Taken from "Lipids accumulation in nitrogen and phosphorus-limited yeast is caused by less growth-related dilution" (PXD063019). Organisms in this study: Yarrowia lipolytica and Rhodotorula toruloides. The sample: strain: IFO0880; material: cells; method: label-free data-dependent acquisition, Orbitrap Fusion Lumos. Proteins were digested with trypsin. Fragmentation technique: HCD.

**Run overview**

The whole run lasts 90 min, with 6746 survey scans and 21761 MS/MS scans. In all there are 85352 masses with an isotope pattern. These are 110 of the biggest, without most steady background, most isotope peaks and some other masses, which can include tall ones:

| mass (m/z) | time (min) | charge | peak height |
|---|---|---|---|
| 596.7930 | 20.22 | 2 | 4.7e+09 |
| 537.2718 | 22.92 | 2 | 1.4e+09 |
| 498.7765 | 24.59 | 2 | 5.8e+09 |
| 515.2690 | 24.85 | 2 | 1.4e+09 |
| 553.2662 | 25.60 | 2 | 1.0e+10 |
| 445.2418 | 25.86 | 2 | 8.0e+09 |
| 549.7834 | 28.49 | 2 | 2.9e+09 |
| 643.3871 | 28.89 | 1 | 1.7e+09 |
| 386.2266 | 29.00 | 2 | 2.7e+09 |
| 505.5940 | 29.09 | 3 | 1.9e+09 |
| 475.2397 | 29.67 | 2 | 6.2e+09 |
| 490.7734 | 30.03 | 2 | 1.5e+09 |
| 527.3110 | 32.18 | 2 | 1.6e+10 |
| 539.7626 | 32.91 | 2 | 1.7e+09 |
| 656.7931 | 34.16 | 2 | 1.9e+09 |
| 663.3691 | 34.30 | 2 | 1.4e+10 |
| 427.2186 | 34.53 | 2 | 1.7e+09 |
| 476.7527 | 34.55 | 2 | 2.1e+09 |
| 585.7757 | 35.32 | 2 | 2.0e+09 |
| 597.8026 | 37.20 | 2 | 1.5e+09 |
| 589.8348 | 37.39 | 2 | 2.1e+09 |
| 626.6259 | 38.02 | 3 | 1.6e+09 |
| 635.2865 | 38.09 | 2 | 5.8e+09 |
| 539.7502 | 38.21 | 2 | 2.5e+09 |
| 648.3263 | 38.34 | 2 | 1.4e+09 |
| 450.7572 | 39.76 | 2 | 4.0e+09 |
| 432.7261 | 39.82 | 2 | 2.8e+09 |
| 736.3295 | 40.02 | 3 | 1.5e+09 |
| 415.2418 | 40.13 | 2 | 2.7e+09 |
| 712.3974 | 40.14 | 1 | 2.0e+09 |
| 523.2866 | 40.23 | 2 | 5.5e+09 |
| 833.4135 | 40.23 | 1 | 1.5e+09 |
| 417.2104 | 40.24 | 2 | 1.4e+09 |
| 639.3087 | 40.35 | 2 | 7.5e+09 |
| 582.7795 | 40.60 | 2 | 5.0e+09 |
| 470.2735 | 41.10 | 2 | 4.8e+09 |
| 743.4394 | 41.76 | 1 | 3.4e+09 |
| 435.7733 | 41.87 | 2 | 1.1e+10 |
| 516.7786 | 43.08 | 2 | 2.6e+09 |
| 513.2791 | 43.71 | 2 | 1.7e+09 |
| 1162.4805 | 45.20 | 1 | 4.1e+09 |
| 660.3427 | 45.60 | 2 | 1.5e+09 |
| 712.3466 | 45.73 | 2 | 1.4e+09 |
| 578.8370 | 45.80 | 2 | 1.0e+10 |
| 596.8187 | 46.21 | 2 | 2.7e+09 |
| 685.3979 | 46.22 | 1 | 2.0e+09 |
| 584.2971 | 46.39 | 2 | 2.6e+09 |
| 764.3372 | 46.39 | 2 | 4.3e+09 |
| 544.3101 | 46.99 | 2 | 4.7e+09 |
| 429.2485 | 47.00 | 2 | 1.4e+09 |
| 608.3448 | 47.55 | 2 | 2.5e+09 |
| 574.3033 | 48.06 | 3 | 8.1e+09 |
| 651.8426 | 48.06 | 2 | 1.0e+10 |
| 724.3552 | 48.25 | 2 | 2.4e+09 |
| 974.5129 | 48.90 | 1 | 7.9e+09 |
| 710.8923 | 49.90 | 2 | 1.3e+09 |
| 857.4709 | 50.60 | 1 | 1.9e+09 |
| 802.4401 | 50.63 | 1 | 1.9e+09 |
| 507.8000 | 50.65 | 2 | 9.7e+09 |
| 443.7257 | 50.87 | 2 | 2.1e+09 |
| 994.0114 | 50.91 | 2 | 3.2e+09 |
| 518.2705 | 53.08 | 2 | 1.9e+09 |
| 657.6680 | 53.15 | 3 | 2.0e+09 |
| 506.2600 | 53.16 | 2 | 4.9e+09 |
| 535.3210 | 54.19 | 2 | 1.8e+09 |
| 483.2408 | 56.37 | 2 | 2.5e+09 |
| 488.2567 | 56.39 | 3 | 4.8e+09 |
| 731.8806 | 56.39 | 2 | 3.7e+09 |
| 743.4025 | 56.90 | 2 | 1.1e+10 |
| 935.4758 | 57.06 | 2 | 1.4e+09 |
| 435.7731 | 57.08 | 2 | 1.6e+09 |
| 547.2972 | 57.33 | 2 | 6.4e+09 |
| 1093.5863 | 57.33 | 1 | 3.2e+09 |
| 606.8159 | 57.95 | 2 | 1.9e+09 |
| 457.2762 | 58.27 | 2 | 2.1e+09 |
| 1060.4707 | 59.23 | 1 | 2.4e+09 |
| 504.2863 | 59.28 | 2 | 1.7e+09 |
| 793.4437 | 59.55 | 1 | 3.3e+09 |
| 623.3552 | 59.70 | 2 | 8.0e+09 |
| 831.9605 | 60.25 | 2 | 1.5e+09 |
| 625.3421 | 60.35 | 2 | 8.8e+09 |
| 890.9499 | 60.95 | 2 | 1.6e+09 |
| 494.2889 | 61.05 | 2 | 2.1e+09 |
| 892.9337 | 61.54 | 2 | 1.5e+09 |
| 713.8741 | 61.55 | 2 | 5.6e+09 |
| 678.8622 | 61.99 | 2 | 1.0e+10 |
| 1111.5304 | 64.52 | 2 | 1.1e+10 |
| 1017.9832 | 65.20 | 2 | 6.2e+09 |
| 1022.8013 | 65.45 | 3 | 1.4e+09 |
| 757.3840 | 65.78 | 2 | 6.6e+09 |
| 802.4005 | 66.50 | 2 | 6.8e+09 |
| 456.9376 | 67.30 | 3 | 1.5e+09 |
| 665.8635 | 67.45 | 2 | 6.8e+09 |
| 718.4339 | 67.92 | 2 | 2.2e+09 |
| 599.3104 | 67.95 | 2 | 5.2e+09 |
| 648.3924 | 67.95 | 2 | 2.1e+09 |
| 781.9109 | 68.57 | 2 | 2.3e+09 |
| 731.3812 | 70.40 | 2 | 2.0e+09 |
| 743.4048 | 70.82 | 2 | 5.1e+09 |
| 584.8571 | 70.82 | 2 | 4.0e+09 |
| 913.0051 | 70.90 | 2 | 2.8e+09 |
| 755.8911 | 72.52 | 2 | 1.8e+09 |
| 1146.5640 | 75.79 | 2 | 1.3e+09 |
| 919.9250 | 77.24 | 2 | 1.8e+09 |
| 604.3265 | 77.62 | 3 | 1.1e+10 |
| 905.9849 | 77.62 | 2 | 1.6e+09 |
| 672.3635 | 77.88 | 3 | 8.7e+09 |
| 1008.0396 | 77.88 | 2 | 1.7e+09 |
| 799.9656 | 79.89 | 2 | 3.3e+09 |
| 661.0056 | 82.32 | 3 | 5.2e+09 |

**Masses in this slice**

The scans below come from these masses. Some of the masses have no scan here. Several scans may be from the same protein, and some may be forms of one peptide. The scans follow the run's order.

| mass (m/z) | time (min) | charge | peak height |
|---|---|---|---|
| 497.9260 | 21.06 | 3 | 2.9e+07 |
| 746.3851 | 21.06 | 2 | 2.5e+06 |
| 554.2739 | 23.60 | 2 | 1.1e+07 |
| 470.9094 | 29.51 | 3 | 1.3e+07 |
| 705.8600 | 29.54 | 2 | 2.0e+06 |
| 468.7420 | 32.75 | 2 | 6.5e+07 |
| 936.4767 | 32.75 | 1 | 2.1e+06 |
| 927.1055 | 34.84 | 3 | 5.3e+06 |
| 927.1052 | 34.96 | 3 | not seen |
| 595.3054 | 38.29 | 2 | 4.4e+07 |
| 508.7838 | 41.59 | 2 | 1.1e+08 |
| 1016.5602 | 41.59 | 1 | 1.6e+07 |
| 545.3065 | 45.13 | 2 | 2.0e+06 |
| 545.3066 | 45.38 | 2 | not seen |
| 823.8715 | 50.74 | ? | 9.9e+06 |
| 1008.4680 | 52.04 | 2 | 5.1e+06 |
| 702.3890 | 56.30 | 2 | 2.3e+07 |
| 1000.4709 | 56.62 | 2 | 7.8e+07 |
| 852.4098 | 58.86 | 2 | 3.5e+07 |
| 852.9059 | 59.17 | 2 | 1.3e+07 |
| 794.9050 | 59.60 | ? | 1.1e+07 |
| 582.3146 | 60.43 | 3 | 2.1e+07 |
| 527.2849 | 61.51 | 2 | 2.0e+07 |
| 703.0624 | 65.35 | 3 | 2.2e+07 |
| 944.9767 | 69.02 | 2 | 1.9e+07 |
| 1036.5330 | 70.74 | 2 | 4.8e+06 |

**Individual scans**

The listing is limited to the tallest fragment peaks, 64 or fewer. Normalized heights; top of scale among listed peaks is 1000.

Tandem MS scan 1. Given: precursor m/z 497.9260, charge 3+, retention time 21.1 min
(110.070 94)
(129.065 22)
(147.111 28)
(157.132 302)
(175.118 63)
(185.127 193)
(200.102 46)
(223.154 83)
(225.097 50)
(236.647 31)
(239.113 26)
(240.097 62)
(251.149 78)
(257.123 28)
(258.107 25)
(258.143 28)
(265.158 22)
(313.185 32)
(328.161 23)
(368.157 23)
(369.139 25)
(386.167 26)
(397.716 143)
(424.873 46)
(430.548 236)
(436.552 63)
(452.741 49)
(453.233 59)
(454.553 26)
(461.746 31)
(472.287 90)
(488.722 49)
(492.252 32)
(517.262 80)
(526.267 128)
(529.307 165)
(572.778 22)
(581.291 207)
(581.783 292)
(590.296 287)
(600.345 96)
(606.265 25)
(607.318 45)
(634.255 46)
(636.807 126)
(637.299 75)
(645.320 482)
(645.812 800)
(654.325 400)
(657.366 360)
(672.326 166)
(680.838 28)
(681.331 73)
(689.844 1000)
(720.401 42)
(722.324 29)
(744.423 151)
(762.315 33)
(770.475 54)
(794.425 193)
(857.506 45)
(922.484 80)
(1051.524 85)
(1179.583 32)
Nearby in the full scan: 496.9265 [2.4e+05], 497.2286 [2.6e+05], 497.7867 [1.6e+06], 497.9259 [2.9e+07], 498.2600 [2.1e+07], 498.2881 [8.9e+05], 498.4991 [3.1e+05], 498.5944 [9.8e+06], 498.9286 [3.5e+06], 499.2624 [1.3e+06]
Peak assignments: {"y1": 175.118, "y4": 472.287, "y4 2+": 236.647, "y5": 529.307, "y5 2+": 265.158, "y6": 600.345, "y7": 657.366, "y8": 794.425, "y8 2+": 397.716, "y9": 922.484, "y9 2+": 461.746, "y10": 1051.524, "y10 2+": 526.267, "y11": 1179.583, "y11 2+": 590.296, "y12 2+": 654.325, "y12 3+": 436.552, "y13 2+": 689.844, "b2": 185.127, "b3": 313.185, "y9-H2O 2+": 452.741, "y9-NH3 2+": 453.233, "y10-H2O 2+": 517.262, "y11-H2O 2+": 581.291, "y11-NH3 2+": 581.783, "y12-H2O 2+": 645.320, "y12-NH3 2+": 645.812, "y13-H2O 2+": 680.838, "a2": 157.132, "precursor-NH3 3+": 492.252, "GA internal": 129.065, "AQ internal": 200.102, "QE-H2O internal": 240.097, "QQ internal": 257.123, "QE internal": 258.107, "AQQ internal": 328.161, "QQE-H2O internal": 368.157, "QQE internal": 386.167, "imm. H": 110.070}
Candidate: LAQQEQHGAGPSLR (almost certain)
Protein: HTH CENPB-type domain-containing protein (FGENESH: predicted gene_14.44, A0A0K3CNR3)

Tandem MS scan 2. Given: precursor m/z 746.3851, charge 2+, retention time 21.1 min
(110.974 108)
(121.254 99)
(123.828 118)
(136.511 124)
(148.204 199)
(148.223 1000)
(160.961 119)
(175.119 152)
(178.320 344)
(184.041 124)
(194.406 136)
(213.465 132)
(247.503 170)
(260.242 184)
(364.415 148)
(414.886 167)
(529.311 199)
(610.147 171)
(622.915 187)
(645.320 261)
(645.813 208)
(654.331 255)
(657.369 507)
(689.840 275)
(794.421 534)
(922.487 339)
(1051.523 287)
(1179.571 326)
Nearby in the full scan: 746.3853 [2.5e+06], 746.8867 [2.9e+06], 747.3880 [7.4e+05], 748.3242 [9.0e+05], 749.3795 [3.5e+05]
The same neutral mass as scan 1, in a different charge state and at about the same time. Shared peaks include scan 1's y5, y7, y8, y9, y10, y11, y12 2+ and y13 2+.
Peak assignments: {"y1": 175.119, "y5": 529.311, "y7": 657.369, "y8": 794.421, "y9": 922.487, "y10": 1051.523, "y11": 1179.571, "y12 2+": 654.331, "y13 2+": 689.840, "y12-H2O 2+": 645.320, "y12-NH3 2+": 645.813}
Candidate: LAQQEQHGAGPSLR (almost certain)
Protein: HTH CENPB-type domain-containing protein (FGENESH: predicted gene_14.44, A0A0K3CNR3)

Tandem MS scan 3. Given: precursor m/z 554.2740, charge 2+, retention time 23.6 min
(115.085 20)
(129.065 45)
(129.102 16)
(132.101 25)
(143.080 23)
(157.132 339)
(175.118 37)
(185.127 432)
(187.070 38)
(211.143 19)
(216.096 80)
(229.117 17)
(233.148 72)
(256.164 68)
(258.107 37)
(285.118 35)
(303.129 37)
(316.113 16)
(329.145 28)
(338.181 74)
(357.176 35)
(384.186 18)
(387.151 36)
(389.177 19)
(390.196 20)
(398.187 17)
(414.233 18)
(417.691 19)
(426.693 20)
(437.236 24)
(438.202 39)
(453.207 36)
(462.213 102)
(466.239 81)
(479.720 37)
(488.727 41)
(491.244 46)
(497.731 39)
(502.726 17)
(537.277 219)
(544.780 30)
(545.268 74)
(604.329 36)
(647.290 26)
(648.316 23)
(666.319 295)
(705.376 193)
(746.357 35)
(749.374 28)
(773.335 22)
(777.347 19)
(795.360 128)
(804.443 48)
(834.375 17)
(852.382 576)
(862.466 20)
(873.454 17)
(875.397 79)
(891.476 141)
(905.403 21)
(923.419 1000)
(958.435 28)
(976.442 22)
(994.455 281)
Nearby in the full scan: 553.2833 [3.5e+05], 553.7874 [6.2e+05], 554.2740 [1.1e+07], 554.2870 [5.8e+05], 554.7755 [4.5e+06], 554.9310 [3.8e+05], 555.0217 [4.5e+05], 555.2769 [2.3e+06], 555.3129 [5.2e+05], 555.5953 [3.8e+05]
Peak assignments: {"y1": 175.118, "y2": 338.181, "y3": 466.239, "y4": 537.277, "y5": 666.319, "y6": 795.360, "y6 2+": 398.187, "y7": 852.382, "y7 2+": 426.693, "y8": 923.419, "y8 2+": 462.213, "y9": 994.455, "y9 2+": 497.731, "b2": 185.127, "b3": 256.164, "y6-H2O": 777.347, "y6-H2O 2+": 389.177, "y7-H2O": 834.375, "y7-H2O 2+": 417.691, "y8-H2O": 905.403, "y8-H2O 2+": 453.207, "y9-H2O": 976.442, "y9-H2O 2+": 488.727, "a2": 157.132, "precursor-H2O 2+": 545.268, "AA-CO internal": 115.085, "AG internal": 129.065, "AA internal": 143.080, "GE internal": 187.070, "AGE internal": 258.107, "GEE internal": 316.113, "EAQ internal": 329.145, "AGEE internal": 387.151}
Candidate: LAAGEEAQYR (almost certain)
Protein: BY PROTMAP: gi|342319493|gb|EGU11441.1| Proteophosphoglycan ppg4 [Rhodotorula glutinis ATCC 204091] (FGENESH: predicted gene_13.138, A0A0K3CP30)

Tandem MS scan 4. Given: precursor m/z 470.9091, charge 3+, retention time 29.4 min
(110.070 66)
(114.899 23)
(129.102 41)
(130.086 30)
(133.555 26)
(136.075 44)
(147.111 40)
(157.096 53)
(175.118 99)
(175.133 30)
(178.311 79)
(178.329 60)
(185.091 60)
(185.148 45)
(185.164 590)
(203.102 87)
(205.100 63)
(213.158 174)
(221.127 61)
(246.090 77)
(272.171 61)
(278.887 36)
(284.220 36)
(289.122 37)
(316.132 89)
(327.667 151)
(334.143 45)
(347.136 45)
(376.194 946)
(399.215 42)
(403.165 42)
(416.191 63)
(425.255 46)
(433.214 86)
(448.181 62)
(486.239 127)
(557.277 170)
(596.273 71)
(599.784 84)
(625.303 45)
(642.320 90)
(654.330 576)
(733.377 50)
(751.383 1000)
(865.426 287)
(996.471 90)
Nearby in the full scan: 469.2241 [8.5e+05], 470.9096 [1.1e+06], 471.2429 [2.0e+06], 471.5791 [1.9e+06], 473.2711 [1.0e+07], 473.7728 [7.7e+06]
Peak assignments: {"y1": 175.118, "y3": 399.215, "y4": 486.239, "y5": 557.277, "y6": 654.330, "y6 2+": 327.667, "y7": 751.383, "y7 2+": 376.194, "y8": 865.426, "y8 2+": 433.214, "y9": 996.471, "y11 2+": 599.784, "b2": 213.158, "y7-H2O": 733.377, "b6-H2O": 642.320, "a2": 185.164, "TT-H2O internal": 185.091, "TT internal": 203.102, "MN internal": 246.090, "TTM-H2O internal": 316.132, "TTM internal": 334.143, "TMN internal": 347.136, "TTMN internal": 448.181, "imm. H": 110.070}
Candidate: VLTTMNPPASSHR (almost certain)
Protein: Proteophosphoglycan ppg4 (FGENESH: predicted gene_3.141, A0A0K3C804)

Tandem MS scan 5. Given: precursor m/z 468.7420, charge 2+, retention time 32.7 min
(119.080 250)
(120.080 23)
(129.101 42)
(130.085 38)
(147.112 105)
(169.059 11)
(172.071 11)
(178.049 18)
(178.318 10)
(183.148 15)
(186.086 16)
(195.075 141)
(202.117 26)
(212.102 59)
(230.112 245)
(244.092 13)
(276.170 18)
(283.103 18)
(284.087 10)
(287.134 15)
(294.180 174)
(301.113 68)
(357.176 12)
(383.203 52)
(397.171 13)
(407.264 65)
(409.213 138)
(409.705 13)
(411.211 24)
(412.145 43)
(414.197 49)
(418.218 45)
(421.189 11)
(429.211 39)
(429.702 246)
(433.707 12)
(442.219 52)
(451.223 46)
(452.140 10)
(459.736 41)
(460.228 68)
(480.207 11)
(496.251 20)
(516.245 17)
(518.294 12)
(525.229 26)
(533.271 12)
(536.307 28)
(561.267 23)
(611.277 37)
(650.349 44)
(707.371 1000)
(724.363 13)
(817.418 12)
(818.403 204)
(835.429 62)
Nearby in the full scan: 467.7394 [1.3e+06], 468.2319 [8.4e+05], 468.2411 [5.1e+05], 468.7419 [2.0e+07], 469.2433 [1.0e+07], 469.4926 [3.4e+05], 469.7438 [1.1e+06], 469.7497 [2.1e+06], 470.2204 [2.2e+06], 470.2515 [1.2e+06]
Peak assignments: {"y1": 147.112, "y2": 294.180, "y3": 407.264, "y4": 536.307, "y5": 650.349, "y6": 707.371, "y7": 835.429, "y7 2+": 418.218, "b2": 230.112, "b3": 287.134, "y1-H2O": 129.101, "y1-NH3": 130.085, "y2-H2O": 276.170, "y4-H2O": 518.294, "y7-H2O": 817.418, "y7-NH3": 818.403, "y7-H2O 2+": 409.213, "y7-NH3 2+": 409.705, "b2-H2O": 212.102, "a2": 202.117, "precursor-H2O 2+": 459.736, "precursor-NH3 2+": 460.228, "GN internal": 172.071, "QG internal": 186.086, "NE internal": 244.092, "GNE-H2O internal": 283.103, "GNE internal": 301.113, "NEL internal": 357.176, "GNEL internal": 414.197, "imm. F": 120.080}
Candidate: TQGNELFK (almost certain)
Protein: Cns1/TTC4 wheel domain-containing protein (AAT19DRAFT_10357, A0A2T0A0H6)

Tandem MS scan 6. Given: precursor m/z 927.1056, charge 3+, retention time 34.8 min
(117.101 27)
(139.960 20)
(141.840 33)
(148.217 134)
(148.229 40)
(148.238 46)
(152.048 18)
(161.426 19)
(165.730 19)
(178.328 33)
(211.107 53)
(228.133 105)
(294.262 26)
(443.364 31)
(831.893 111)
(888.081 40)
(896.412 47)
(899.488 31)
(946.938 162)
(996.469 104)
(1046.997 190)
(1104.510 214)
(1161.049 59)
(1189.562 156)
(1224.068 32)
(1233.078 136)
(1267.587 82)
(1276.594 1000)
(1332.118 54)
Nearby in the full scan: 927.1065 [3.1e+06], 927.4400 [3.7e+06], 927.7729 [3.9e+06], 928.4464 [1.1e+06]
Peak assignments: {"y19 2+": 831.893, "y20 2+": 896.412, "y21 2+": 946.938, "y22 2+": 996.469, "y23 2+": 1046.997, "y24 2+": 1104.510, "y25 2+": 1161.049, "y26 2+": 1189.562, "y27 2+": 1233.078, "y28 2+": 1276.594, "b2": 228.133, "y27-H2O 2+": 1224.068, "y28-H2O 2+": 1267.587, "y29-NH3 2+": 1332.118, "b2-NH3": 211.107}
Candidate: VQSSGLDTVTEGTSGSSTAGGPTGGGAERR (highly likely)
Protein: Proteophosphoglycan ppg4 (FGENESH: predicted gene_3.141, A0A0K3C804)

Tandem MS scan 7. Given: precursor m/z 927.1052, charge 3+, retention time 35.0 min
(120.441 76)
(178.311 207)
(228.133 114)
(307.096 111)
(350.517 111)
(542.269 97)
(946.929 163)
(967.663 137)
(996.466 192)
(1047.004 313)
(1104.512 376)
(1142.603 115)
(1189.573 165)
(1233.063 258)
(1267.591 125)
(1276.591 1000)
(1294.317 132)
The same precursor as scan 6 and at about the same time. Recurring here: scan 6's b2, y21 2+, y22 2+, y23 2+, y24 2+, y26 2+, y27 2+ and y28 2+.
Peak assignments: {"y21 2+": 946.929, "y22 2+": 996.466, "y23 2+": 1047.004, "y24 2+": 1104.512, "y26 2+": 1189.573, "y27 2+": 1233.063, "y28 2+": 1276.591, "b2": 228.133, "y28-H2O 2+": 1267.591}
Candidate: VQSSGLDTVTEGTSGSSTAGGPTGGGAERR (about even)
Protein: Proteophosphoglycan ppg4 (FGENESH: predicted gene_3.141, A0A0K3C804), if the peptide is right

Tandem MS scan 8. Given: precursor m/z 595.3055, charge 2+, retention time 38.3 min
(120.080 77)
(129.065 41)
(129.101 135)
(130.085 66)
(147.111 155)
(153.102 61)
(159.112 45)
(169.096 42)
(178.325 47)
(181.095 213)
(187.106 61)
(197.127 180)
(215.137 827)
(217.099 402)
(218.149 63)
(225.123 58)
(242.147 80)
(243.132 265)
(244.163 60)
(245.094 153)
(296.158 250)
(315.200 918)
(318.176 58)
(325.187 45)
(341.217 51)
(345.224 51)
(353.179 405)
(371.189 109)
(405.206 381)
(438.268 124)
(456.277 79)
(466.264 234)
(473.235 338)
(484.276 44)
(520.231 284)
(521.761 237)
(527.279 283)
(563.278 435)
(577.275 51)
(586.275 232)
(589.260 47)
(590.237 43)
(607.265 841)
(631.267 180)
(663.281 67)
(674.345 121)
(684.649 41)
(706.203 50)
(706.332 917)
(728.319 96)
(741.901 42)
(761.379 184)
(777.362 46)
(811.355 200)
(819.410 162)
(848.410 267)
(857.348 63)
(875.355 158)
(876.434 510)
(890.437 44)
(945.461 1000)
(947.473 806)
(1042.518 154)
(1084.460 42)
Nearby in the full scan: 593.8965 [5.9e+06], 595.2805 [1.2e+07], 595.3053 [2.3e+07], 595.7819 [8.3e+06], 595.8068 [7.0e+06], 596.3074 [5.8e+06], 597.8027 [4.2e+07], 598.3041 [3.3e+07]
Peak assignments: {"y1": 147.111, "y3": 318.176, "y4": 405.206, "y5": 520.231, "y6": 607.265, "y7": 706.332, "y8": 819.410, "y9": 876.434, "y10": 947.473, "b2": 243.132, "b4": 371.189, "b5": 484.276, "y1-H2O": 129.101, "y1-NH3": 130.085, "y6-H2O": 589.260, "y6-NH3": 590.237, "b2-H2O": 225.123, "b3-H2O": 296.158, "b4-H2O": 353.179, "b5-H2O": 466.264, "a2": 215.137, "a5": 456.277, "AG internal": 129.065, "VS-CO internal": 159.112, "VS-H2O internal": 169.096, "VS internal": 187.106, "IAG internal": 242.147, "AGLV internal": 341.217}
Candidate: EIAGLVSN(deam)SGNK (almost certain)
Protein: Prohibitin (AAT19DRAFT_9801, A0A2T0A100)

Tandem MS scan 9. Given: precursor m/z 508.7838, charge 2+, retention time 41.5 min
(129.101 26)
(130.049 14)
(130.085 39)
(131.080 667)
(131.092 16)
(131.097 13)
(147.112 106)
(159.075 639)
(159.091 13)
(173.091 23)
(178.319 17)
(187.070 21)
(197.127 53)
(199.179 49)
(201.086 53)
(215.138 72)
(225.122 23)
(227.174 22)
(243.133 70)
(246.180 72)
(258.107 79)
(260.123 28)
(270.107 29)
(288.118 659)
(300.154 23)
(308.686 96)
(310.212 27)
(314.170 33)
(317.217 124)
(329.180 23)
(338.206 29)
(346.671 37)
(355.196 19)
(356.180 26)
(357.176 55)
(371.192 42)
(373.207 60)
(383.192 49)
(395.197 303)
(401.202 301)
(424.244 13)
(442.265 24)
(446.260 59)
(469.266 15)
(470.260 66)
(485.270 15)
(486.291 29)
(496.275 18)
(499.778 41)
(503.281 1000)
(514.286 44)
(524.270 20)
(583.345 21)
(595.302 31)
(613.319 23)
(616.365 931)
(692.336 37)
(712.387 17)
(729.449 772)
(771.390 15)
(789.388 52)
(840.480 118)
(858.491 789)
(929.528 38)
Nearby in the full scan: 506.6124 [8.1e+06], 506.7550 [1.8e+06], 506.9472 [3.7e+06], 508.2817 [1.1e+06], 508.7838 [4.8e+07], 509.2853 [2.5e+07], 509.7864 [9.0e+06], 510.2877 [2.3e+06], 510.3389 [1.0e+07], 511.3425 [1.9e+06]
Peak assignments: {"y1": 147.112, "y2": 246.180, "y3": 317.217, "y4": 446.260, "y5": 503.281, "y6": 616.365, "y6 2+": 308.686, "y7": 729.449, "y8": 858.491, "y9": 929.528, "b2": 159.075, "b3": 288.118, "b4": 401.202, "b5": 514.286, "b8": 771.390, "y1-H2O": 129.101, "y1-NH3": 130.085, "y5-H2O": 485.270, "y8-H2O": 840.480, "b3-H2O": 270.107, "b4-H2O": 383.192, "b5-H2O": 496.275, "a2": 131.080, "a3": 260.123, "a4": 373.207, "a5": 486.291, "precursor-H2O 2+": 499.778, "AE-CO internal": 173.091, "GE internal": 187.070, "LI-CO internal": 199.179, "AE internal": 201.086, "EL-CO internal": 215.138, "EL-H2O internal": 225.122, "LI internal": 227.174, "EL internal": 243.133, "GEA internal": 258.107, "IGE internal": 300.154, "AEL internal": 314.170, "GEAV internal": 357.176, "IGEA internal": 371.192}
Candidate: SAELIGEAVK (almost certain)
Protein: Prohibitin (AAT19DRAFT_9801, A0A2T0A100)

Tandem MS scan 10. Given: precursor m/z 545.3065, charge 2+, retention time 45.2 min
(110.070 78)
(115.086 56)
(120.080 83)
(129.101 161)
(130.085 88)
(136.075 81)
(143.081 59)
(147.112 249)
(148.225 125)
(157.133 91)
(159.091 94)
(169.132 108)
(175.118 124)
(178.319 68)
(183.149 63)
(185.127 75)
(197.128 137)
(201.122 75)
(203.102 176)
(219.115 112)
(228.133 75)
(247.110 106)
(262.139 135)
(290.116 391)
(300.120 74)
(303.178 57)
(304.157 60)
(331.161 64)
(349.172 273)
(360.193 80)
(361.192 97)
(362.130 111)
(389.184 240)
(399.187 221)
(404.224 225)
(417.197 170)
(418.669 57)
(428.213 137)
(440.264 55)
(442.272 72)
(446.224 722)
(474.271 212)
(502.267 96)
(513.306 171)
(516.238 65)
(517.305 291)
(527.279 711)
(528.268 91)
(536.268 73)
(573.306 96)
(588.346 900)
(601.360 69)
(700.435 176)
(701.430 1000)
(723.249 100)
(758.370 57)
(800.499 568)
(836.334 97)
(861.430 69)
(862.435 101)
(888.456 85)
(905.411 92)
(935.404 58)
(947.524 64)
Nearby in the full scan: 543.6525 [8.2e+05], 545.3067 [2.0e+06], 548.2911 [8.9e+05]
Peak assignments: {"y1": 175.118, "y2": 303.178, "y3": 404.224, "y4": 517.305, "y5": 588.346, "y6": 701.430, "y7": 800.499, "y8": 947.524, "y8 2+": 474.271, "b2": 143.081, "b3": 290.116, "b4": 389.184, "b5": 502.267, "b6": 573.306, "y8-CH4SO 2+": 442.272, "a2": 115.086, "a4": 361.192, "precursor-CH4SO 2+": 513.306, "LA-CO internal": 157.133, "LA internal": 185.127, "M(ox)V-CO internal": 219.115, "M(ox)V internal": 247.110, "M(ox)VL internal": 360.193}
Candidate: AAM(ox)VLALTQR (almost certain)
Protein: Cns1/TTC4 wheel domain-containing protein (AAT19DRAFT_10357, A0A2T0A0H6)

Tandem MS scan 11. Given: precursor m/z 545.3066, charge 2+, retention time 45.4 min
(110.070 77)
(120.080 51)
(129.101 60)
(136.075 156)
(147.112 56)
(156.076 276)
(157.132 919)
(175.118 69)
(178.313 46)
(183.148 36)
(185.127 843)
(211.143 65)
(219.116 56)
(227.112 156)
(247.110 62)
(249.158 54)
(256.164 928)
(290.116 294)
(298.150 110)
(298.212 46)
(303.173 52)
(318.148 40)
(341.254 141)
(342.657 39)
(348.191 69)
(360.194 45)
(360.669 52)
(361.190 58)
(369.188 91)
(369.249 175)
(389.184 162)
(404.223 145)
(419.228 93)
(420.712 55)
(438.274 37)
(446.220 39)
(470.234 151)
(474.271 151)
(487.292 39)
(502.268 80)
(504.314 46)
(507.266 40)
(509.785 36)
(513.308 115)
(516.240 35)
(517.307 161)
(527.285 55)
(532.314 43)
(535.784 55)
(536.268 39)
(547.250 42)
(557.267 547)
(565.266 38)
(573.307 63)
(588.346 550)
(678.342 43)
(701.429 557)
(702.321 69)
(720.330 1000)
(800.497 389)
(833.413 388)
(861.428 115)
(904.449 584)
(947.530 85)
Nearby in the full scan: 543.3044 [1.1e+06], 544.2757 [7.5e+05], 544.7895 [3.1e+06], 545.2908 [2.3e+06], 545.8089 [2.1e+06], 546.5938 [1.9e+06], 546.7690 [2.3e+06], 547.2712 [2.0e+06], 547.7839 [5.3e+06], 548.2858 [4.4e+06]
The same precursor as scan 10 and at about the same time. The peaks in common include that scan's y2, y3, y4, y5, y6, y7, y8 and y8 2+.
Peak assignments: {"y1": 175.118, "y2": 303.173, "y3": 404.223, "y4": 517.307, "y5": 588.346, "y6": 701.429, "y7": 800.497, "y8": 947.530, "y8 2+": 474.271, "y9 2+": 509.785, "b3": 290.116, "b4": 389.184, "b5": 502.268, "b6": 573.307, "a4": 361.190, "precursor-CH4SO 2+": 513.308, "LAL internal": 298.212, "AM(ox)V internal": 318.148, "M(ox)VL internal": 360.194}
Candidate: AAM(ox)VLALTQR (almost certain)
Protein: Cns1/TTC4 wheel domain-containing protein (AAT19DRAFT_10357, A0A2T0A0H6)

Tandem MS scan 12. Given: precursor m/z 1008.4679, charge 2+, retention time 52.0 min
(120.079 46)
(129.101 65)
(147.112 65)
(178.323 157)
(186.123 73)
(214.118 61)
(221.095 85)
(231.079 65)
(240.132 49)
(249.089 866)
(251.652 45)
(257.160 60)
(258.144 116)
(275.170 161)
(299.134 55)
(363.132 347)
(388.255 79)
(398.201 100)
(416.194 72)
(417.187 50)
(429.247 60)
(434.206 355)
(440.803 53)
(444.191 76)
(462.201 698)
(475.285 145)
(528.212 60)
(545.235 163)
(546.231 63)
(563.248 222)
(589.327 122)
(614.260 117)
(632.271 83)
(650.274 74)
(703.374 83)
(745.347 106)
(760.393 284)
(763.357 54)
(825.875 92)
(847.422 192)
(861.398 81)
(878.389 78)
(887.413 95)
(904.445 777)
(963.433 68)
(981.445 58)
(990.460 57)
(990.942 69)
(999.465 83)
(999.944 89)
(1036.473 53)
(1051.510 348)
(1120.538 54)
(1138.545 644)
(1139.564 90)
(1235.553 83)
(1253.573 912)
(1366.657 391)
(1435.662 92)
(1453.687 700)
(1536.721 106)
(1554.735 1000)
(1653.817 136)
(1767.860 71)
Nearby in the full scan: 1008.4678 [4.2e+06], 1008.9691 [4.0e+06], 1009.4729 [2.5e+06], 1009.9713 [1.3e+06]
Peak assignments: {"y1": 147.112, "y2": 275.170, "y3": 388.255, "y4": 475.285, "y5": 589.327, "y6": 703.374, "y7": 760.393, "y8": 847.422, "y9": 904.445, "y10": 1051.510, "y11": 1138.545, "y12": 1253.573, "y13": 1366.657, "y14": 1453.687, "y15": 1554.735, "y16": 1653.817, "y17": 1767.860, "b2": 249.089, "b3": 363.132, "b4": 462.201, "b5": 563.248, "b6": 650.274, "b7": 763.357, "b8": 878.389, "y1-H2O": 129.101, "y2-H2O": 257.160, "y2-NH3": 258.144, "y9-NH3": 887.413, "y11-H2O": 1120.538, "y12-H2O": 1235.553, "y15-H2O": 1536.721, "b2-H2O": 231.079, "b3-CH4SO": 299.134, "b4-CH4SO": 398.201, "b4-H2O": 444.191, "b5-H2O": 545.235, "b6-H2O": 632.271, "b7-H2O": 745.347, "a2": 221.095, "a4": 434.206, "precursor-H2O 2+": 999.465, "NV-CO internal": 186.123, "NV internal": 214.118, "imm. F": 120.079}
Candidate: M(ox)TNVTSLDSFGSGNNSLQK (almost certain)
Protein: BY PROTMAP: gi|342319493|gb|EGU11441.1| Proteophosphoglycan ppg4 [Rhodotorula glutinis ATCC 204091] (FGENESH: predicted gene_13.138, A0A0K3CP30)

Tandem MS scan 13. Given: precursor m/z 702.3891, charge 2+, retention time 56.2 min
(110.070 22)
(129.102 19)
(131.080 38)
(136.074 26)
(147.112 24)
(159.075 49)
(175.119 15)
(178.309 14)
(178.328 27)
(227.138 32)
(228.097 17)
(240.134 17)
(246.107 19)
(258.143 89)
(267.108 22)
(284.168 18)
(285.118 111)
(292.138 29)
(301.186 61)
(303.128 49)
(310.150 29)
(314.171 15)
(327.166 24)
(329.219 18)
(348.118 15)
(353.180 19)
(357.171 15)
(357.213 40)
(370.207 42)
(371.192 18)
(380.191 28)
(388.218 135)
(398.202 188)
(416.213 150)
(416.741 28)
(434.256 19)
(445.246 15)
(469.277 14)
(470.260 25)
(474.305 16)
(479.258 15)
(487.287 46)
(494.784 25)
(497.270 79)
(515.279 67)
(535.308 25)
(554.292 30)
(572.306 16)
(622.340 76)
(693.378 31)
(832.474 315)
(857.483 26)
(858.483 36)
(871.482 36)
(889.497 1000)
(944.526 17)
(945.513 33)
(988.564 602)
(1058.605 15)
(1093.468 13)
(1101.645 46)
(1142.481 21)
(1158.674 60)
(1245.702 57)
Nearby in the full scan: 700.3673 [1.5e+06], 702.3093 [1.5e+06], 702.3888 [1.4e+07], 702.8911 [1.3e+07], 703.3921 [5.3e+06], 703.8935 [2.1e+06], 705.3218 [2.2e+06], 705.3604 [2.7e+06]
Peak assignments: {"y1": 147.112, "y4": 434.256, "y5": 535.308, "y6": 622.340, "y8": 832.474, "y8 2+": 416.741, "y9": 889.497, "y9 2+": 445.246, "y10": 988.564, "y10 2+": 494.784, "y11": 1101.645, "y12": 1158.674, "y13": 1245.702, "b2": 159.075, "b3": 246.107, "b4": 303.128, "b5": 416.213, "b6": 515.279, "b7": 572.306, "y1-H2O": 129.102, "y3-H2O": 329.219, "y9-H2O": 871.482, "b3-H2O": 228.097, "b4-H2O": 285.118, "b5-H2O": 398.202, "b6-H2O": 497.270, "b7-H2O": 554.292, "a2": 131.080, "a5": 388.218, "a6": 487.287, "precursor-H2O 2+": 693.378, "SGL-H2O internal": 240.134, "SGL internal": 258.143, "SGLV internal": 357.213}
Candidate: SASGLVGPISTSSLK (almost certain)
Protein: BY PROTMAP: gi|342319798|gb|EGU11744.1| putative Phosphoribosylglycinamide formyltransferase [Rhodotorula glutinis ATCC 204091] (FGENESH: predicted gene_4.78, A0A0K3CGY1)

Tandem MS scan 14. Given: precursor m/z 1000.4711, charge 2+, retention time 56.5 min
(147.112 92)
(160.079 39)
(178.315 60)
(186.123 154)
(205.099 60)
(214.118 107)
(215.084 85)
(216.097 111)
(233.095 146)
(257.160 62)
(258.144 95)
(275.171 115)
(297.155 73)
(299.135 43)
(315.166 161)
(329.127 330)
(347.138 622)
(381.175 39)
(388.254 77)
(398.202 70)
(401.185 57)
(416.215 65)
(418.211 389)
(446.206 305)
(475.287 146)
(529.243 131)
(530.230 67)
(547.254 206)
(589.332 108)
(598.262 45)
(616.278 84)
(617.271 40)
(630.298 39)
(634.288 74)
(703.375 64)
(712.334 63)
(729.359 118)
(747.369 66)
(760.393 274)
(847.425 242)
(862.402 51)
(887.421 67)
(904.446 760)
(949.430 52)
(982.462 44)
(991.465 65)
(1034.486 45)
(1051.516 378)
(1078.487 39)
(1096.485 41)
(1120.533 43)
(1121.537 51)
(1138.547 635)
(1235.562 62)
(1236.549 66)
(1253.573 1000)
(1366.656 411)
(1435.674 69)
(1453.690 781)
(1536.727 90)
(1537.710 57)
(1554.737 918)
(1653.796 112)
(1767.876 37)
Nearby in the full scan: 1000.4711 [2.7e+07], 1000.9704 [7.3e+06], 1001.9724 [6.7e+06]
Relative to scan 12, this peptide measures about 15.99 Da lighter. Shared peaks include scan 12's y9, y10, y11, y12, y13, y14, y15 and y16. Shifted by that mass: scan 12's b2 to 233.095, b3 to 347.138, b4 to 446.206, b5 to 547.254, b6 to 634.288.
Peak assignments: {"y1": 147.112, "y2": 275.171, "y3": 388.254, "y4": 475.287, "y5": 589.332, "y6": 703.375, "y7": 760.393, "y8": 847.425, "y9": 904.446, "y10": 1051.516, "y11": 1138.547, "y12": 1253.573, "y13": 1366.656, "y14": 1453.690, "y15": 1554.737, "y16": 1653.796, "b2": 233.095, "b3": 347.138, "b4": 446.206, "b5": 547.254, "b6": 634.288, "b7": 747.369, "b8": 862.402, "b9": 949.430, "y2-H2O": 257.160, "y2-NH3": 258.144, "y9-NH3": 887.421, "y10-NH3": 1034.486, "y11-H2O": 1120.533, "y12-H2O": 1235.562, "y12-NH3": 1236.549, "y14-H2O": 1435.674, "y15-H2O": 1536.727, "y15-NH3": 1537.710, "b2-H2O": 215.084, "b3-H2O": 329.127, "b5-H2O": 529.243, "b5-NH3": 530.230, "b6-H2O": 616.278, "b7-H2O": 729.359, "b10-H2O": 1078.487, "a2": 205.099, "a4": 418.211, "precursor-H2O 2+": 991.465, "NV-CO internal": 186.123, "NV internal": 214.118, "TN internal": 216.097, "TNV-H2O internal": 297.155, "TNV internal": 315.166, "TNVT internal": 416.215, "y11-H2O isotope": 1121.537}
Candidate: MTNVTSLDSFGSGNNSLQK (almost certain)
Protein: BY PROTMAP: gi|342319493|gb|EGU11441.1| Proteophosphoglycan ppg4 [Rhodotorula glutinis ATCC 204091] (FGENESH: predicted gene_13.138, A0A0K3CP30)

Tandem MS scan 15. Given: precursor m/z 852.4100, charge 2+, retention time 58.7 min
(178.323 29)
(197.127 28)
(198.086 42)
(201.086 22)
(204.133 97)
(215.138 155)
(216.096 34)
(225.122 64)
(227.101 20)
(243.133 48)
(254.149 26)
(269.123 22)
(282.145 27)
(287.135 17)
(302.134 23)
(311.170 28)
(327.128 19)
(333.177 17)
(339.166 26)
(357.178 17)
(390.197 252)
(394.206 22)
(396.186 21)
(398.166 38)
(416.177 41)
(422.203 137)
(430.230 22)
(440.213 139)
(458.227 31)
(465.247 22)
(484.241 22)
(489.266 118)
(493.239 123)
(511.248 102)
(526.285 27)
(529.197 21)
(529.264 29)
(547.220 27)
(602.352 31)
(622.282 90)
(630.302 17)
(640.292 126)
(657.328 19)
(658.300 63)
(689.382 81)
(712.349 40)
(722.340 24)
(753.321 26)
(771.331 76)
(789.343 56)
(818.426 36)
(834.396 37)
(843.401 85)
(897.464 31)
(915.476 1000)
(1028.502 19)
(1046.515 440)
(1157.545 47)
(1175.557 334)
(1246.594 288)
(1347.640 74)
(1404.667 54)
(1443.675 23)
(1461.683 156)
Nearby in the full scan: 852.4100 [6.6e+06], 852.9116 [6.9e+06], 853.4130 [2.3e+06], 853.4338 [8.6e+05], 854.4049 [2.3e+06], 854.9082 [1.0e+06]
Peak assignments: {"y2": 204.133, "y3": 333.177, "y4": 390.197, "y5": 489.266, "y6": 602.352, "y7": 689.382, "y8": 818.426, "y9": 915.476, "y10": 1046.515, "y11": 1175.557, "y12": 1246.594, "y13": 1347.640, "y14": 1404.667, "y15": 1461.683, "b2": 243.133, "b4": 357.178, "b5": 458.227, "b6": 529.264, "b7": 658.300, "b8": 789.343, "y9-H2O": 897.464, "y10-H2O": 1028.502, "y11-H2O": 1157.545, "y15-H2O": 1443.675, "y15-H2O 2+": 722.340, "b2-H2O": 225.122, "b3-H2O": 282.145, "b4-H2O": 339.166, "b5-H2O": 440.213, "b6-H2O": 511.248, "b7-H2O": 640.292, "b8-H2O": 771.331, "a2": 215.138, "a5": 430.230, "precursor-H2O 2+": 843.401, "GGT-H2O internal": 198.086, "AE internal": 201.086, "GGT internal": 216.096, "PE internal": 227.101, "GGTA internal": 287.135, "TAE internal": 302.134, "PESLV internal": 526.285}
Candidate: ELGGTAEMPESLVGEGK (almost certain)
Protein: Cns1/TTC4 wheel domain-containing protein (AAT19DRAFT_10357, A0A2T0A0H6)

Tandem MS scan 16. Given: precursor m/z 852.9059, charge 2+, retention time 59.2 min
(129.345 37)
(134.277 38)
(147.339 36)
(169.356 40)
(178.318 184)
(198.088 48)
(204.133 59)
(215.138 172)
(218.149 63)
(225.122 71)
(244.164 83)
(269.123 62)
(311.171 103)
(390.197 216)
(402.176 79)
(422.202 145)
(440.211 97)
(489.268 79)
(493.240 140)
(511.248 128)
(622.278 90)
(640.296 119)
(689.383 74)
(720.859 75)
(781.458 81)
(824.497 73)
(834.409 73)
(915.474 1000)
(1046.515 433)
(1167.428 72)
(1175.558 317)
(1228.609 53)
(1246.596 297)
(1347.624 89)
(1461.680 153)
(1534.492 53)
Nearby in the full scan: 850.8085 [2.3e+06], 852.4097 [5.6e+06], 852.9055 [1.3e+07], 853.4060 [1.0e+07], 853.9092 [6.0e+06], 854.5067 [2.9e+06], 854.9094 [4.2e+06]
Peak assignments: {"y2": 204.133, "y4": 390.197, "y5": 489.268, "y7": 689.383, "y9": 915.474, "y10": 1046.515, "y11": 1175.558, "y12": 1246.596, "y15": 1461.680, "b2-H2O": 225.122, "b5-H2O": 440.211, "b6-H2O": 511.248, "b7-H2O": 640.296, "a2": 215.138}
Candidate: ELGGTAEMPESLVGEGK via the M+1 peak (highly likely)
Protein: Cns1/TTC4 wheel domain-containing protein (AAT19DRAFT_10357, A0A2T0A0H6)

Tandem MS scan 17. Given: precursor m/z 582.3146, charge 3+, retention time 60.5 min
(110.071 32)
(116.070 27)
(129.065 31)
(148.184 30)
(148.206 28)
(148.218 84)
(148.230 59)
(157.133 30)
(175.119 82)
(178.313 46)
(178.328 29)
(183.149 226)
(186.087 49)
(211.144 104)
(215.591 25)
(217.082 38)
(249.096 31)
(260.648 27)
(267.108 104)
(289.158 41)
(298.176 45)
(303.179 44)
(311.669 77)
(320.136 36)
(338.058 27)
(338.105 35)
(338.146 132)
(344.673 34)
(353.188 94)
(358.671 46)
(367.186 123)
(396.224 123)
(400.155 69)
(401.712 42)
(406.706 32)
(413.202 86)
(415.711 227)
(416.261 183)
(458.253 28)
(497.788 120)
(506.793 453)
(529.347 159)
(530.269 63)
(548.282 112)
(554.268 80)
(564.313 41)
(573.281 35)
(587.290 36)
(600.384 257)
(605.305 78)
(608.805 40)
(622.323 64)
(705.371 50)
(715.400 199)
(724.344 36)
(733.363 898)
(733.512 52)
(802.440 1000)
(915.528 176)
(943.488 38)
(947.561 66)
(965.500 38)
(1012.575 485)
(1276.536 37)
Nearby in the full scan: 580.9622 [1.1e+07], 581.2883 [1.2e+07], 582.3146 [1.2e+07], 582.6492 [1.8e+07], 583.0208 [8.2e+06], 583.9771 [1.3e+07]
Peak assignments: {"y1": 175.119, "y2": 303.179, "y3": 416.261, "y4": 529.347, "y5": 600.384, "y6": 715.400, "y7": 802.440, "y8": 915.528, "y9": 1012.575, "y9 2+": 506.793, "b2": 267.108, "b3": 338.146, "b5": 548.282, "b6": 605.305, "b7": 733.363, "b7 2+": 367.186, "b8 2+": 415.711, "b9": 943.488, "b11 2+": 573.281, "b12 2+": 608.805, "y9-H2O 2+": 497.788, "b2-H2O": 249.096, "b3-H2O": 320.136, "b5-H2O": 530.269, "b6-H2O": 587.290, "b7-NH3 2+": 358.671, "b8-H2O 2+": 406.706, "a7": 705.371, "PL-CO internal": 183.149, "GQ internal": 186.087, "PL internal": 211.144, "PLS internal": 298.176, "PLGQ internal": 396.224, "PLSD internal": 413.202, "imm. H": 110.071}
Candidate: EHAPLGQPLSDAILQR (almost certain)
Protein: HTH CENPB-type domain-containing protein (FGENESH: predicted gene_14.44, A0A0K3CNR3)

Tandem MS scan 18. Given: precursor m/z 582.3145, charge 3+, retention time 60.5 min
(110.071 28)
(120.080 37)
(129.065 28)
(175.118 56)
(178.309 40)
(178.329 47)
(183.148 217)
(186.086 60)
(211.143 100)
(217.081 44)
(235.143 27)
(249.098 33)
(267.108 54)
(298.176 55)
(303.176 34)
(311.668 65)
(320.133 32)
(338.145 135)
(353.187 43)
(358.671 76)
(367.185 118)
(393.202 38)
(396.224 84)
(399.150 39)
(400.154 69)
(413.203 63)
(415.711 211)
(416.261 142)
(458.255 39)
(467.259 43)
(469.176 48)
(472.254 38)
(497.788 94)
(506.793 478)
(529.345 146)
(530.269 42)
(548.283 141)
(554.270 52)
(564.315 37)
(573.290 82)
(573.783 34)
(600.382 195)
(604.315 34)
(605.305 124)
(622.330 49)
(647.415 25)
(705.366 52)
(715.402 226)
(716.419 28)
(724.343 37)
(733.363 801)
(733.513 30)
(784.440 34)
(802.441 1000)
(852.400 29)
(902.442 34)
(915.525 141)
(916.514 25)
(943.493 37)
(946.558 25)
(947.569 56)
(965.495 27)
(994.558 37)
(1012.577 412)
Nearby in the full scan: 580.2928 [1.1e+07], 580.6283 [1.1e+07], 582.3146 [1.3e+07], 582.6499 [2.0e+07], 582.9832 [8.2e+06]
Same precursor as scan 17 and at about the same time. Shared peaks include that scan's y3, y4, y5, y6, y7, y8, y9 and y9 2+.
Peak assignments: {"y1": 175.118, "y2": 303.176, "y3": 416.261, "y4": 529.345, "y5": 600.382, "y6": 715.402, "y7": 802.441, "y8": 915.525, "y9": 1012.577, "y9 2+": 506.793, "b2": 267.108, "b3": 338.145, "b5": 548.283, "b6": 605.305, "b7": 733.363, "b7 2+": 367.185, "b8 2+": 415.711, "b9": 943.493, "b9 2+": 472.254, "y9-H2O": 994.558, "y9-H2O 2+": 497.788, "b2-H2O": 249.098, "b3-H2O": 320.133, "b5-H2O": 530.269, "b7-NH3 2+": 358.671, "a7": 705.366, "PL-CO internal": 183.148, "GQ internal": 186.086, "PL internal": 211.143, "PLS internal": 298.176, "PLGQ internal": 396.224, "PLSD internal": 413.203, "imm. H": 110.071}
Candidate: EHAPLGQPLSDAILQR (almost certain)
Protein: HTH CENPB-type domain-containing protein (FGENESH: predicted gene_14.44, A0A0K3CNR3)

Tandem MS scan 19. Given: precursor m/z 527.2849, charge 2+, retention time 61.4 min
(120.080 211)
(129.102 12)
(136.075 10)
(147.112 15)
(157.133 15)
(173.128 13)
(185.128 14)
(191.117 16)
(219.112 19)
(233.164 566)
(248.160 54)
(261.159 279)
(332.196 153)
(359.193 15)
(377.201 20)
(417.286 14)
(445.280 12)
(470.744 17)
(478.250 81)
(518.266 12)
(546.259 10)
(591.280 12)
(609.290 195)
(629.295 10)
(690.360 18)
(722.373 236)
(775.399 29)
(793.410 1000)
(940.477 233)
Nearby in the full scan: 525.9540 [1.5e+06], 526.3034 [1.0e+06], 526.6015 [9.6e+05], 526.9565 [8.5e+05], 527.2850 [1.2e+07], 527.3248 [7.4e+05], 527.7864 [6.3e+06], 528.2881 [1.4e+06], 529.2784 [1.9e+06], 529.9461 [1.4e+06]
Peak assignments: {"y1": 147.112, "y2": 248.160, "y3": 377.201, "y4": 478.250, "y5": 609.290, "y6": 722.373, "y7": 793.410, "y8": 940.477, "y8 2+": 470.744, "b2": 261.159, "b3": 332.196, "b4": 445.280, "y1-H2O": 129.102, "y3-H2O": 359.193, "y5-H2O": 591.280, "y7-H2O": 775.399, "a2": 233.164, "a4": 417.286, "AL-CO internal": 157.133, "AL internal": 185.128, "FA-CO internal": 191.117, "FA internal": 219.112, "imm. F": 120.080}
Candidate: LFALMTETK (almost certain)
Protein: BY PROTMAP: gi|342319493|gb|EGU11441.1| Proteophosphoglycan ppg4 [Rhodotorula glutinis ATCC 204091] (FGENESH: predicted gene_13.138, A0A0K3CP30)

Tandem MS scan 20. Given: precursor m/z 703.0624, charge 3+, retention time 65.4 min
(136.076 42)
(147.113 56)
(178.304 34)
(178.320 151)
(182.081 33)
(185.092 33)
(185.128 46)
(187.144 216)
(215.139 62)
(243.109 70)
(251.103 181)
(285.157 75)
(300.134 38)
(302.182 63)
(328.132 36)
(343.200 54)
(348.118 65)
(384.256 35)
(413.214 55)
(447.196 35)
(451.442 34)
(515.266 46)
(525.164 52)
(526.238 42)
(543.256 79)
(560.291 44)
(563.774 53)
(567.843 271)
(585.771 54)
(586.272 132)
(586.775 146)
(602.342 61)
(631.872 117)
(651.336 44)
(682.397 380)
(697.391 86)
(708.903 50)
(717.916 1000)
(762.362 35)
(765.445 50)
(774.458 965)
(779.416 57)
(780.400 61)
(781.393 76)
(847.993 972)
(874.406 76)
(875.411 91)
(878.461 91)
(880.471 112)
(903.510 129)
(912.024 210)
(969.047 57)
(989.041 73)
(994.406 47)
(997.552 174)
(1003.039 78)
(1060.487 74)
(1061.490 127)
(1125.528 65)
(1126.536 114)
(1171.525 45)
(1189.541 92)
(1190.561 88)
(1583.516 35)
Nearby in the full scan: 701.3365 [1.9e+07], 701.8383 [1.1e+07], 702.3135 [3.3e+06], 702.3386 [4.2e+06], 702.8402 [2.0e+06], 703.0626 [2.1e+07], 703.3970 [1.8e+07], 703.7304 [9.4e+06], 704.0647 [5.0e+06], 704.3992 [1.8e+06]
Peak assignments: {"y10 2+": 567.843, "y11 2+": 631.872, "y12 2+": 682.397, "y13 2+": 717.916, "y14 2+": 774.458, "y15 2+": 847.993, "y16 2+": 912.024, "y17 2+": 969.047, "y18 2+": 997.552, "b3": 285.157, "b4": 413.214, "b5": 560.291, "y13-H2O 2+": 708.903, "y16-NH3 2+": 903.510, "y18-NH3 2+": 989.041, "b5-NH3": 543.256, "precursor-NH3 3+": 697.391, "LA internal": 185.128, "NQ internal": 243.109, "GNQ internal": 300.134}
Candidate: LGNQFLATQPLQIGTPRPR (almost certain)
Protein: Uncharacterized protein (FGENESH: predicted gene_8.106, A0A0K3CIT3)

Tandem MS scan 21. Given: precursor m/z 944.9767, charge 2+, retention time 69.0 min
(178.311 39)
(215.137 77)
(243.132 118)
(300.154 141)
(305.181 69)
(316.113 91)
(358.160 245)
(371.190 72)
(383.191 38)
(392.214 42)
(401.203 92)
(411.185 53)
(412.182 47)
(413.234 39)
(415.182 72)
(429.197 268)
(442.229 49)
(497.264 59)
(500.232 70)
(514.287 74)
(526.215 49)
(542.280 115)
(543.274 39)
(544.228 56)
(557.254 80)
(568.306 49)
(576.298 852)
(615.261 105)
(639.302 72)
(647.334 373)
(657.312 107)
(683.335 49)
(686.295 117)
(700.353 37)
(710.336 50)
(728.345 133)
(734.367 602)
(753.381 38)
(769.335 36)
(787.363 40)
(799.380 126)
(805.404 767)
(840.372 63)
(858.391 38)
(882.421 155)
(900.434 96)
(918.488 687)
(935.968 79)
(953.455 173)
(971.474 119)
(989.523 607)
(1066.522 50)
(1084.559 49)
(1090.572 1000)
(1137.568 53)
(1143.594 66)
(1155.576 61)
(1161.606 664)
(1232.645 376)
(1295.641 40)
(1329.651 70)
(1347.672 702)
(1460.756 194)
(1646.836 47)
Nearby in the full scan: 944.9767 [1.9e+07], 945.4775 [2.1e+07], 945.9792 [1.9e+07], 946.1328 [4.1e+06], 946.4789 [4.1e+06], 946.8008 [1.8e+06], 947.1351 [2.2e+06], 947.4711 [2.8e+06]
Peak assignments: {"y3": 305.181, "y4": 392.214, "y6": 576.298, "y7": 647.334, "y8": 734.367, "y9": 805.404, "y10": 918.488, "y11": 989.523, "y12": 1090.572, "y13": 1161.606, "y14": 1232.645, "y15": 1347.672, "y16": 1460.756, "b2": 243.132, "b3": 358.160, "b4": 429.197, "b5": 542.280, "b6": 657.312, "b7": 728.345, "b8": 799.380, "b9": 900.434, "b10": 971.474, "b11": 1084.559, "y13-H2O": 1143.594, "y15-H2O": 1329.651, "b4-H2O": 411.185, "b6-H2O": 639.302, "b7-H2O": 710.336, "b9-H2O": 882.421, "b10-H2O": 953.455, "b12-H2O": 1137.568, "b14-H2O": 1295.641, "a2": 215.137, "a4": 401.203, "a5": 514.287, "a7": 700.353, "precursor-H2O 2+": 935.968, "DAL internal": 300.154, "EDA internal": 316.113, "ALDA internal": 371.190, "DALD internal": 415.182}
Candidate: LEDALDAATALASAPSSSAK (almost certain)
Protein: BY PROTMAP: gi|342319493|gb|EGU11441.1| Proteophosphoglycan ppg4 [Rhodotorula glutinis ATCC 204091] (FGENESH: predicted gene_13.138, A0A0K3CP30)

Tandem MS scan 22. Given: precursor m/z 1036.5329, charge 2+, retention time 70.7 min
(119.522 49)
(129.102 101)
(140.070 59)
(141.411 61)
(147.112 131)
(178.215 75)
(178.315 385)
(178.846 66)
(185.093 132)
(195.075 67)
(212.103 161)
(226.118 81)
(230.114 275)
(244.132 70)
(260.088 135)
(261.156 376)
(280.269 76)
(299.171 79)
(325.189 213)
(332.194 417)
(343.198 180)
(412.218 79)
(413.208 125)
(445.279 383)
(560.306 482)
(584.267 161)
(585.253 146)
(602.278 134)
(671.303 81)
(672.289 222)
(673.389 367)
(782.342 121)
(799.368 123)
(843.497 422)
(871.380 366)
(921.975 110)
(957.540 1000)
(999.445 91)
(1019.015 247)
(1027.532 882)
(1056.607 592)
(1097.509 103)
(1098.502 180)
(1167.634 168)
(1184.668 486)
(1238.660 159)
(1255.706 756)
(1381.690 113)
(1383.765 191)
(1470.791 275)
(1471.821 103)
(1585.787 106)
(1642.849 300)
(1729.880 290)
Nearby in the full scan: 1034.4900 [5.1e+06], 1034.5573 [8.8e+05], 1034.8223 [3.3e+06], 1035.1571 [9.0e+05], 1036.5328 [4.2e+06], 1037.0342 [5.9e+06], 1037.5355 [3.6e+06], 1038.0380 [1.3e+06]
Peak assignments: {"y1": 147.112, "y2": 261.156, "y3": 332.194, "y4": 445.279, "y5": 560.306, "y6": 673.389, "y8": 843.497, "y9": 957.540, "y10": 1056.607, "y11": 1184.668, "y12": 1255.706, "y13": 1383.765, "y14": 1470.791, "y16": 1642.849, "y17": 1729.880, "b2": 230.114, "b3": 343.198, "b6": 602.278, "y1-H2O": 129.102, "y2-NH3": 244.132, "y11-NH3": 1167.634, "b2-H2O": 212.103, "b3-H2O": 325.189, "b4-H2O": 412.218, "b4-NH3": 413.208, "b6-H2O": 584.267, "b6-NH3": 585.253, "b7-H2O": 671.303, "b7-NH3": 672.289, "b8-H2O": 799.368, "b9-NH3": 871.380, "b10-NH3": 999.445, "b11-NH3": 1098.502, "precursor-H2O 2+": 1027.532, "SGD internal": 260.088, "AQV internal": 299.171}
Candidate: QTLSGDSQAQVNGLLDLANK (almost certain)
Protein: Uncharacterized protein (AAT19DRAFT_12222, A0A2T0AFP5)

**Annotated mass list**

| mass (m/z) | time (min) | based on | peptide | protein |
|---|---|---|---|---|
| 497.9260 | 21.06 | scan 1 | LAQQEQHGAGPSLR | HTH CENPB-type domain-containing protein (A0A0K3CNR3) |
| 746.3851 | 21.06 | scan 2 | LAQQEQHGAGPSLR | HTH CENPB-type domain-containing protein (A0A0K3CNR3) |
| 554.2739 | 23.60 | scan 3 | LAAGEEAQYR | BY PROTMAP: gi|342319493|gb|EGU11441.1| Proteophosphoglycan ppg4 [Rhodotorula glutinis ATCC 204091] (A0A0K3CP30) |
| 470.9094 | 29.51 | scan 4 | VLTTMNPPASSHR | Proteophosphoglycan ppg4 (A0A0K3C804) |
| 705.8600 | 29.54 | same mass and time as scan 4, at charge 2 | VLTTMNPPASSHR | Proteophosphoglycan ppg4 (A0A0K3C804) |
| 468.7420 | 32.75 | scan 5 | TQGNELFK | Cns1/TTC4 wheel domain-containing protein (A0A2T0A0H6) |
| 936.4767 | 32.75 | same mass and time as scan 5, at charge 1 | TQGNELFK | Cns1/TTC4 wheel domain-containing protein (A0A2T0A0H6) |
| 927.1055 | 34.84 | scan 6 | VQSSGLDTVTEGTSGSSTAGGPTGGGAERR | Proteophosphoglycan ppg4 (A0A0K3C804) |
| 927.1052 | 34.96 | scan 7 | VQSSGLDTVTEGTSGSSTAGGPTGGGAERR (uncertain) | Proteophosphoglycan ppg4 (A0A0K3C804), if the peptide is right |
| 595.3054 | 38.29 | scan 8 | EIAGLVSN(deam)SGNK | Prohibitin (A0A2T0A100) |
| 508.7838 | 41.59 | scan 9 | SAELIGEAVK | Prohibitin (A0A2T0A100) |
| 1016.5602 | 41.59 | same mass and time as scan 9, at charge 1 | SAELIGEAVK | Prohibitin (A0A2T0A100) |
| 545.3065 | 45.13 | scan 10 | AAM(ox)VLALTQR | Cns1/TTC4 wheel domain-containing protein (A0A2T0A0H6) |
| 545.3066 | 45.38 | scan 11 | AAM(ox)VLALTQR | Cns1/TTC4 wheel domain-containing protein (A0A2T0A0H6) |
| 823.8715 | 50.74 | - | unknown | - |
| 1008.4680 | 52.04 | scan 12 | M(ox)TNVTSLDSFGSGNNSLQK | BY PROTMAP: gi|342319493|gb|EGU11441.1| Proteophosphoglycan ppg4 [Rhodotorula glutinis ATCC 204091] (A0A0K3CP30) |
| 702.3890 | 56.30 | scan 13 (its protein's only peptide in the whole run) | SASGLVGPISTSSLK | BY PROTMAP: gi|342319798|gb|EGU11744.1| putative Phosphoribosylglycinamide formyltransferase [Rhodotorula glutinis ATCC 204091] (A0A0K3CGY1) (rests on one peptide) |
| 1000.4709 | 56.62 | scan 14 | MTNVTSLDSFGSGNNSLQK | BY PROTMAP: gi|342319493|gb|EGU11441.1| Proteophosphoglycan ppg4 [Rhodotorula glutinis ATCC 204091] (A0A0K3CP30) |
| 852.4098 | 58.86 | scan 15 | ELGGTAEMPESLVGEGK | Cns1/TTC4 wheel domain-containing protein (A0A2T0A0H6) |
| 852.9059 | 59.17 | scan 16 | ELGGTAEMPESLVGEGK via the M+1 peak | Cns1/TTC4 wheel domain-containing protein (A0A2T0A0H6) |
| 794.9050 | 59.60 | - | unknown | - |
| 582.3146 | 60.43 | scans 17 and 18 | EHAPLGQPLSDAILQR | HTH CENPB-type domain-containing protein (A0A0K3CNR3) |
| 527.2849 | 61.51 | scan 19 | LFALMTETK | BY PROTMAP: gi|342319493|gb|EGU11441.1| Proteophosphoglycan ppg4 [Rhodotorula glutinis ATCC 204091] (A0A0K3CP30) |
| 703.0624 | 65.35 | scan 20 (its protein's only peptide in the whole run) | LGNQFLATQPLQIGTPRPR | Uncharacterized protein (A0A0K3CIT3) (rests on one peptide) |
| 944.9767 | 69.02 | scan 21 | LEDALDAATALASAPSSSAK | BY PROTMAP: gi|342319493|gb|EGU11441.1| Proteophosphoglycan ppg4 [Rhodotorula glutinis ATCC 204091] (A0A0K3CP30) |
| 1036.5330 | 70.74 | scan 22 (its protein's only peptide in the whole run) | QTLSGDSQAQVNGLLDLANK | Uncharacterized protein (A0A2T0AFP5) (rests on one peptide) |

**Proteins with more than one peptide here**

- Scans 1, 2, 17 and 18: 2 peptides of HTH CENPB-type domain-containing protein (FGENESH: predicted gene_14.44, A0A0K3CNR3). These scans cover residues 346-359 and 431-446 of its 1042 residues.
- Scans 3, 12, 14, 19 and 21: 4 peptides of BY PROTMAP: gi|342319493|gb|EGU11441.1| Proteophosphoglycan ppg4 [Rhodotorula glutinis ATCC 204091] (FGENESH: predicted gene_13.138, A0A0K3CP30). These scans cover residues 318-326, 370-379, 474-492 and 977-996 of its 1161 residues.
- Scans 4 and 6: 2 peptides of Proteophosphoglycan ppg4 (FGENESH: predicted gene_3.141, A0A0K3C804). These scans cover residues 136-165 and 601-613 of its 1248 residues. Scan 7 may belong here too.
- Scans 5, 10, 11, 15 and 16: 3 peptides of Cns1/TTC4 wheel domain-containing protein (AAT19DRAFT_10357, A0A2T0A0H6). These scans cover residues 35-51, 104-111 and 258-267 of its 450 residues.
- Scans 8 and 9: 2 peptides of Prohibitin (AAT19DRAFT_9801, A0A2T0A100). These scans cover residues 260-269 and 285-296 of its 320 residues.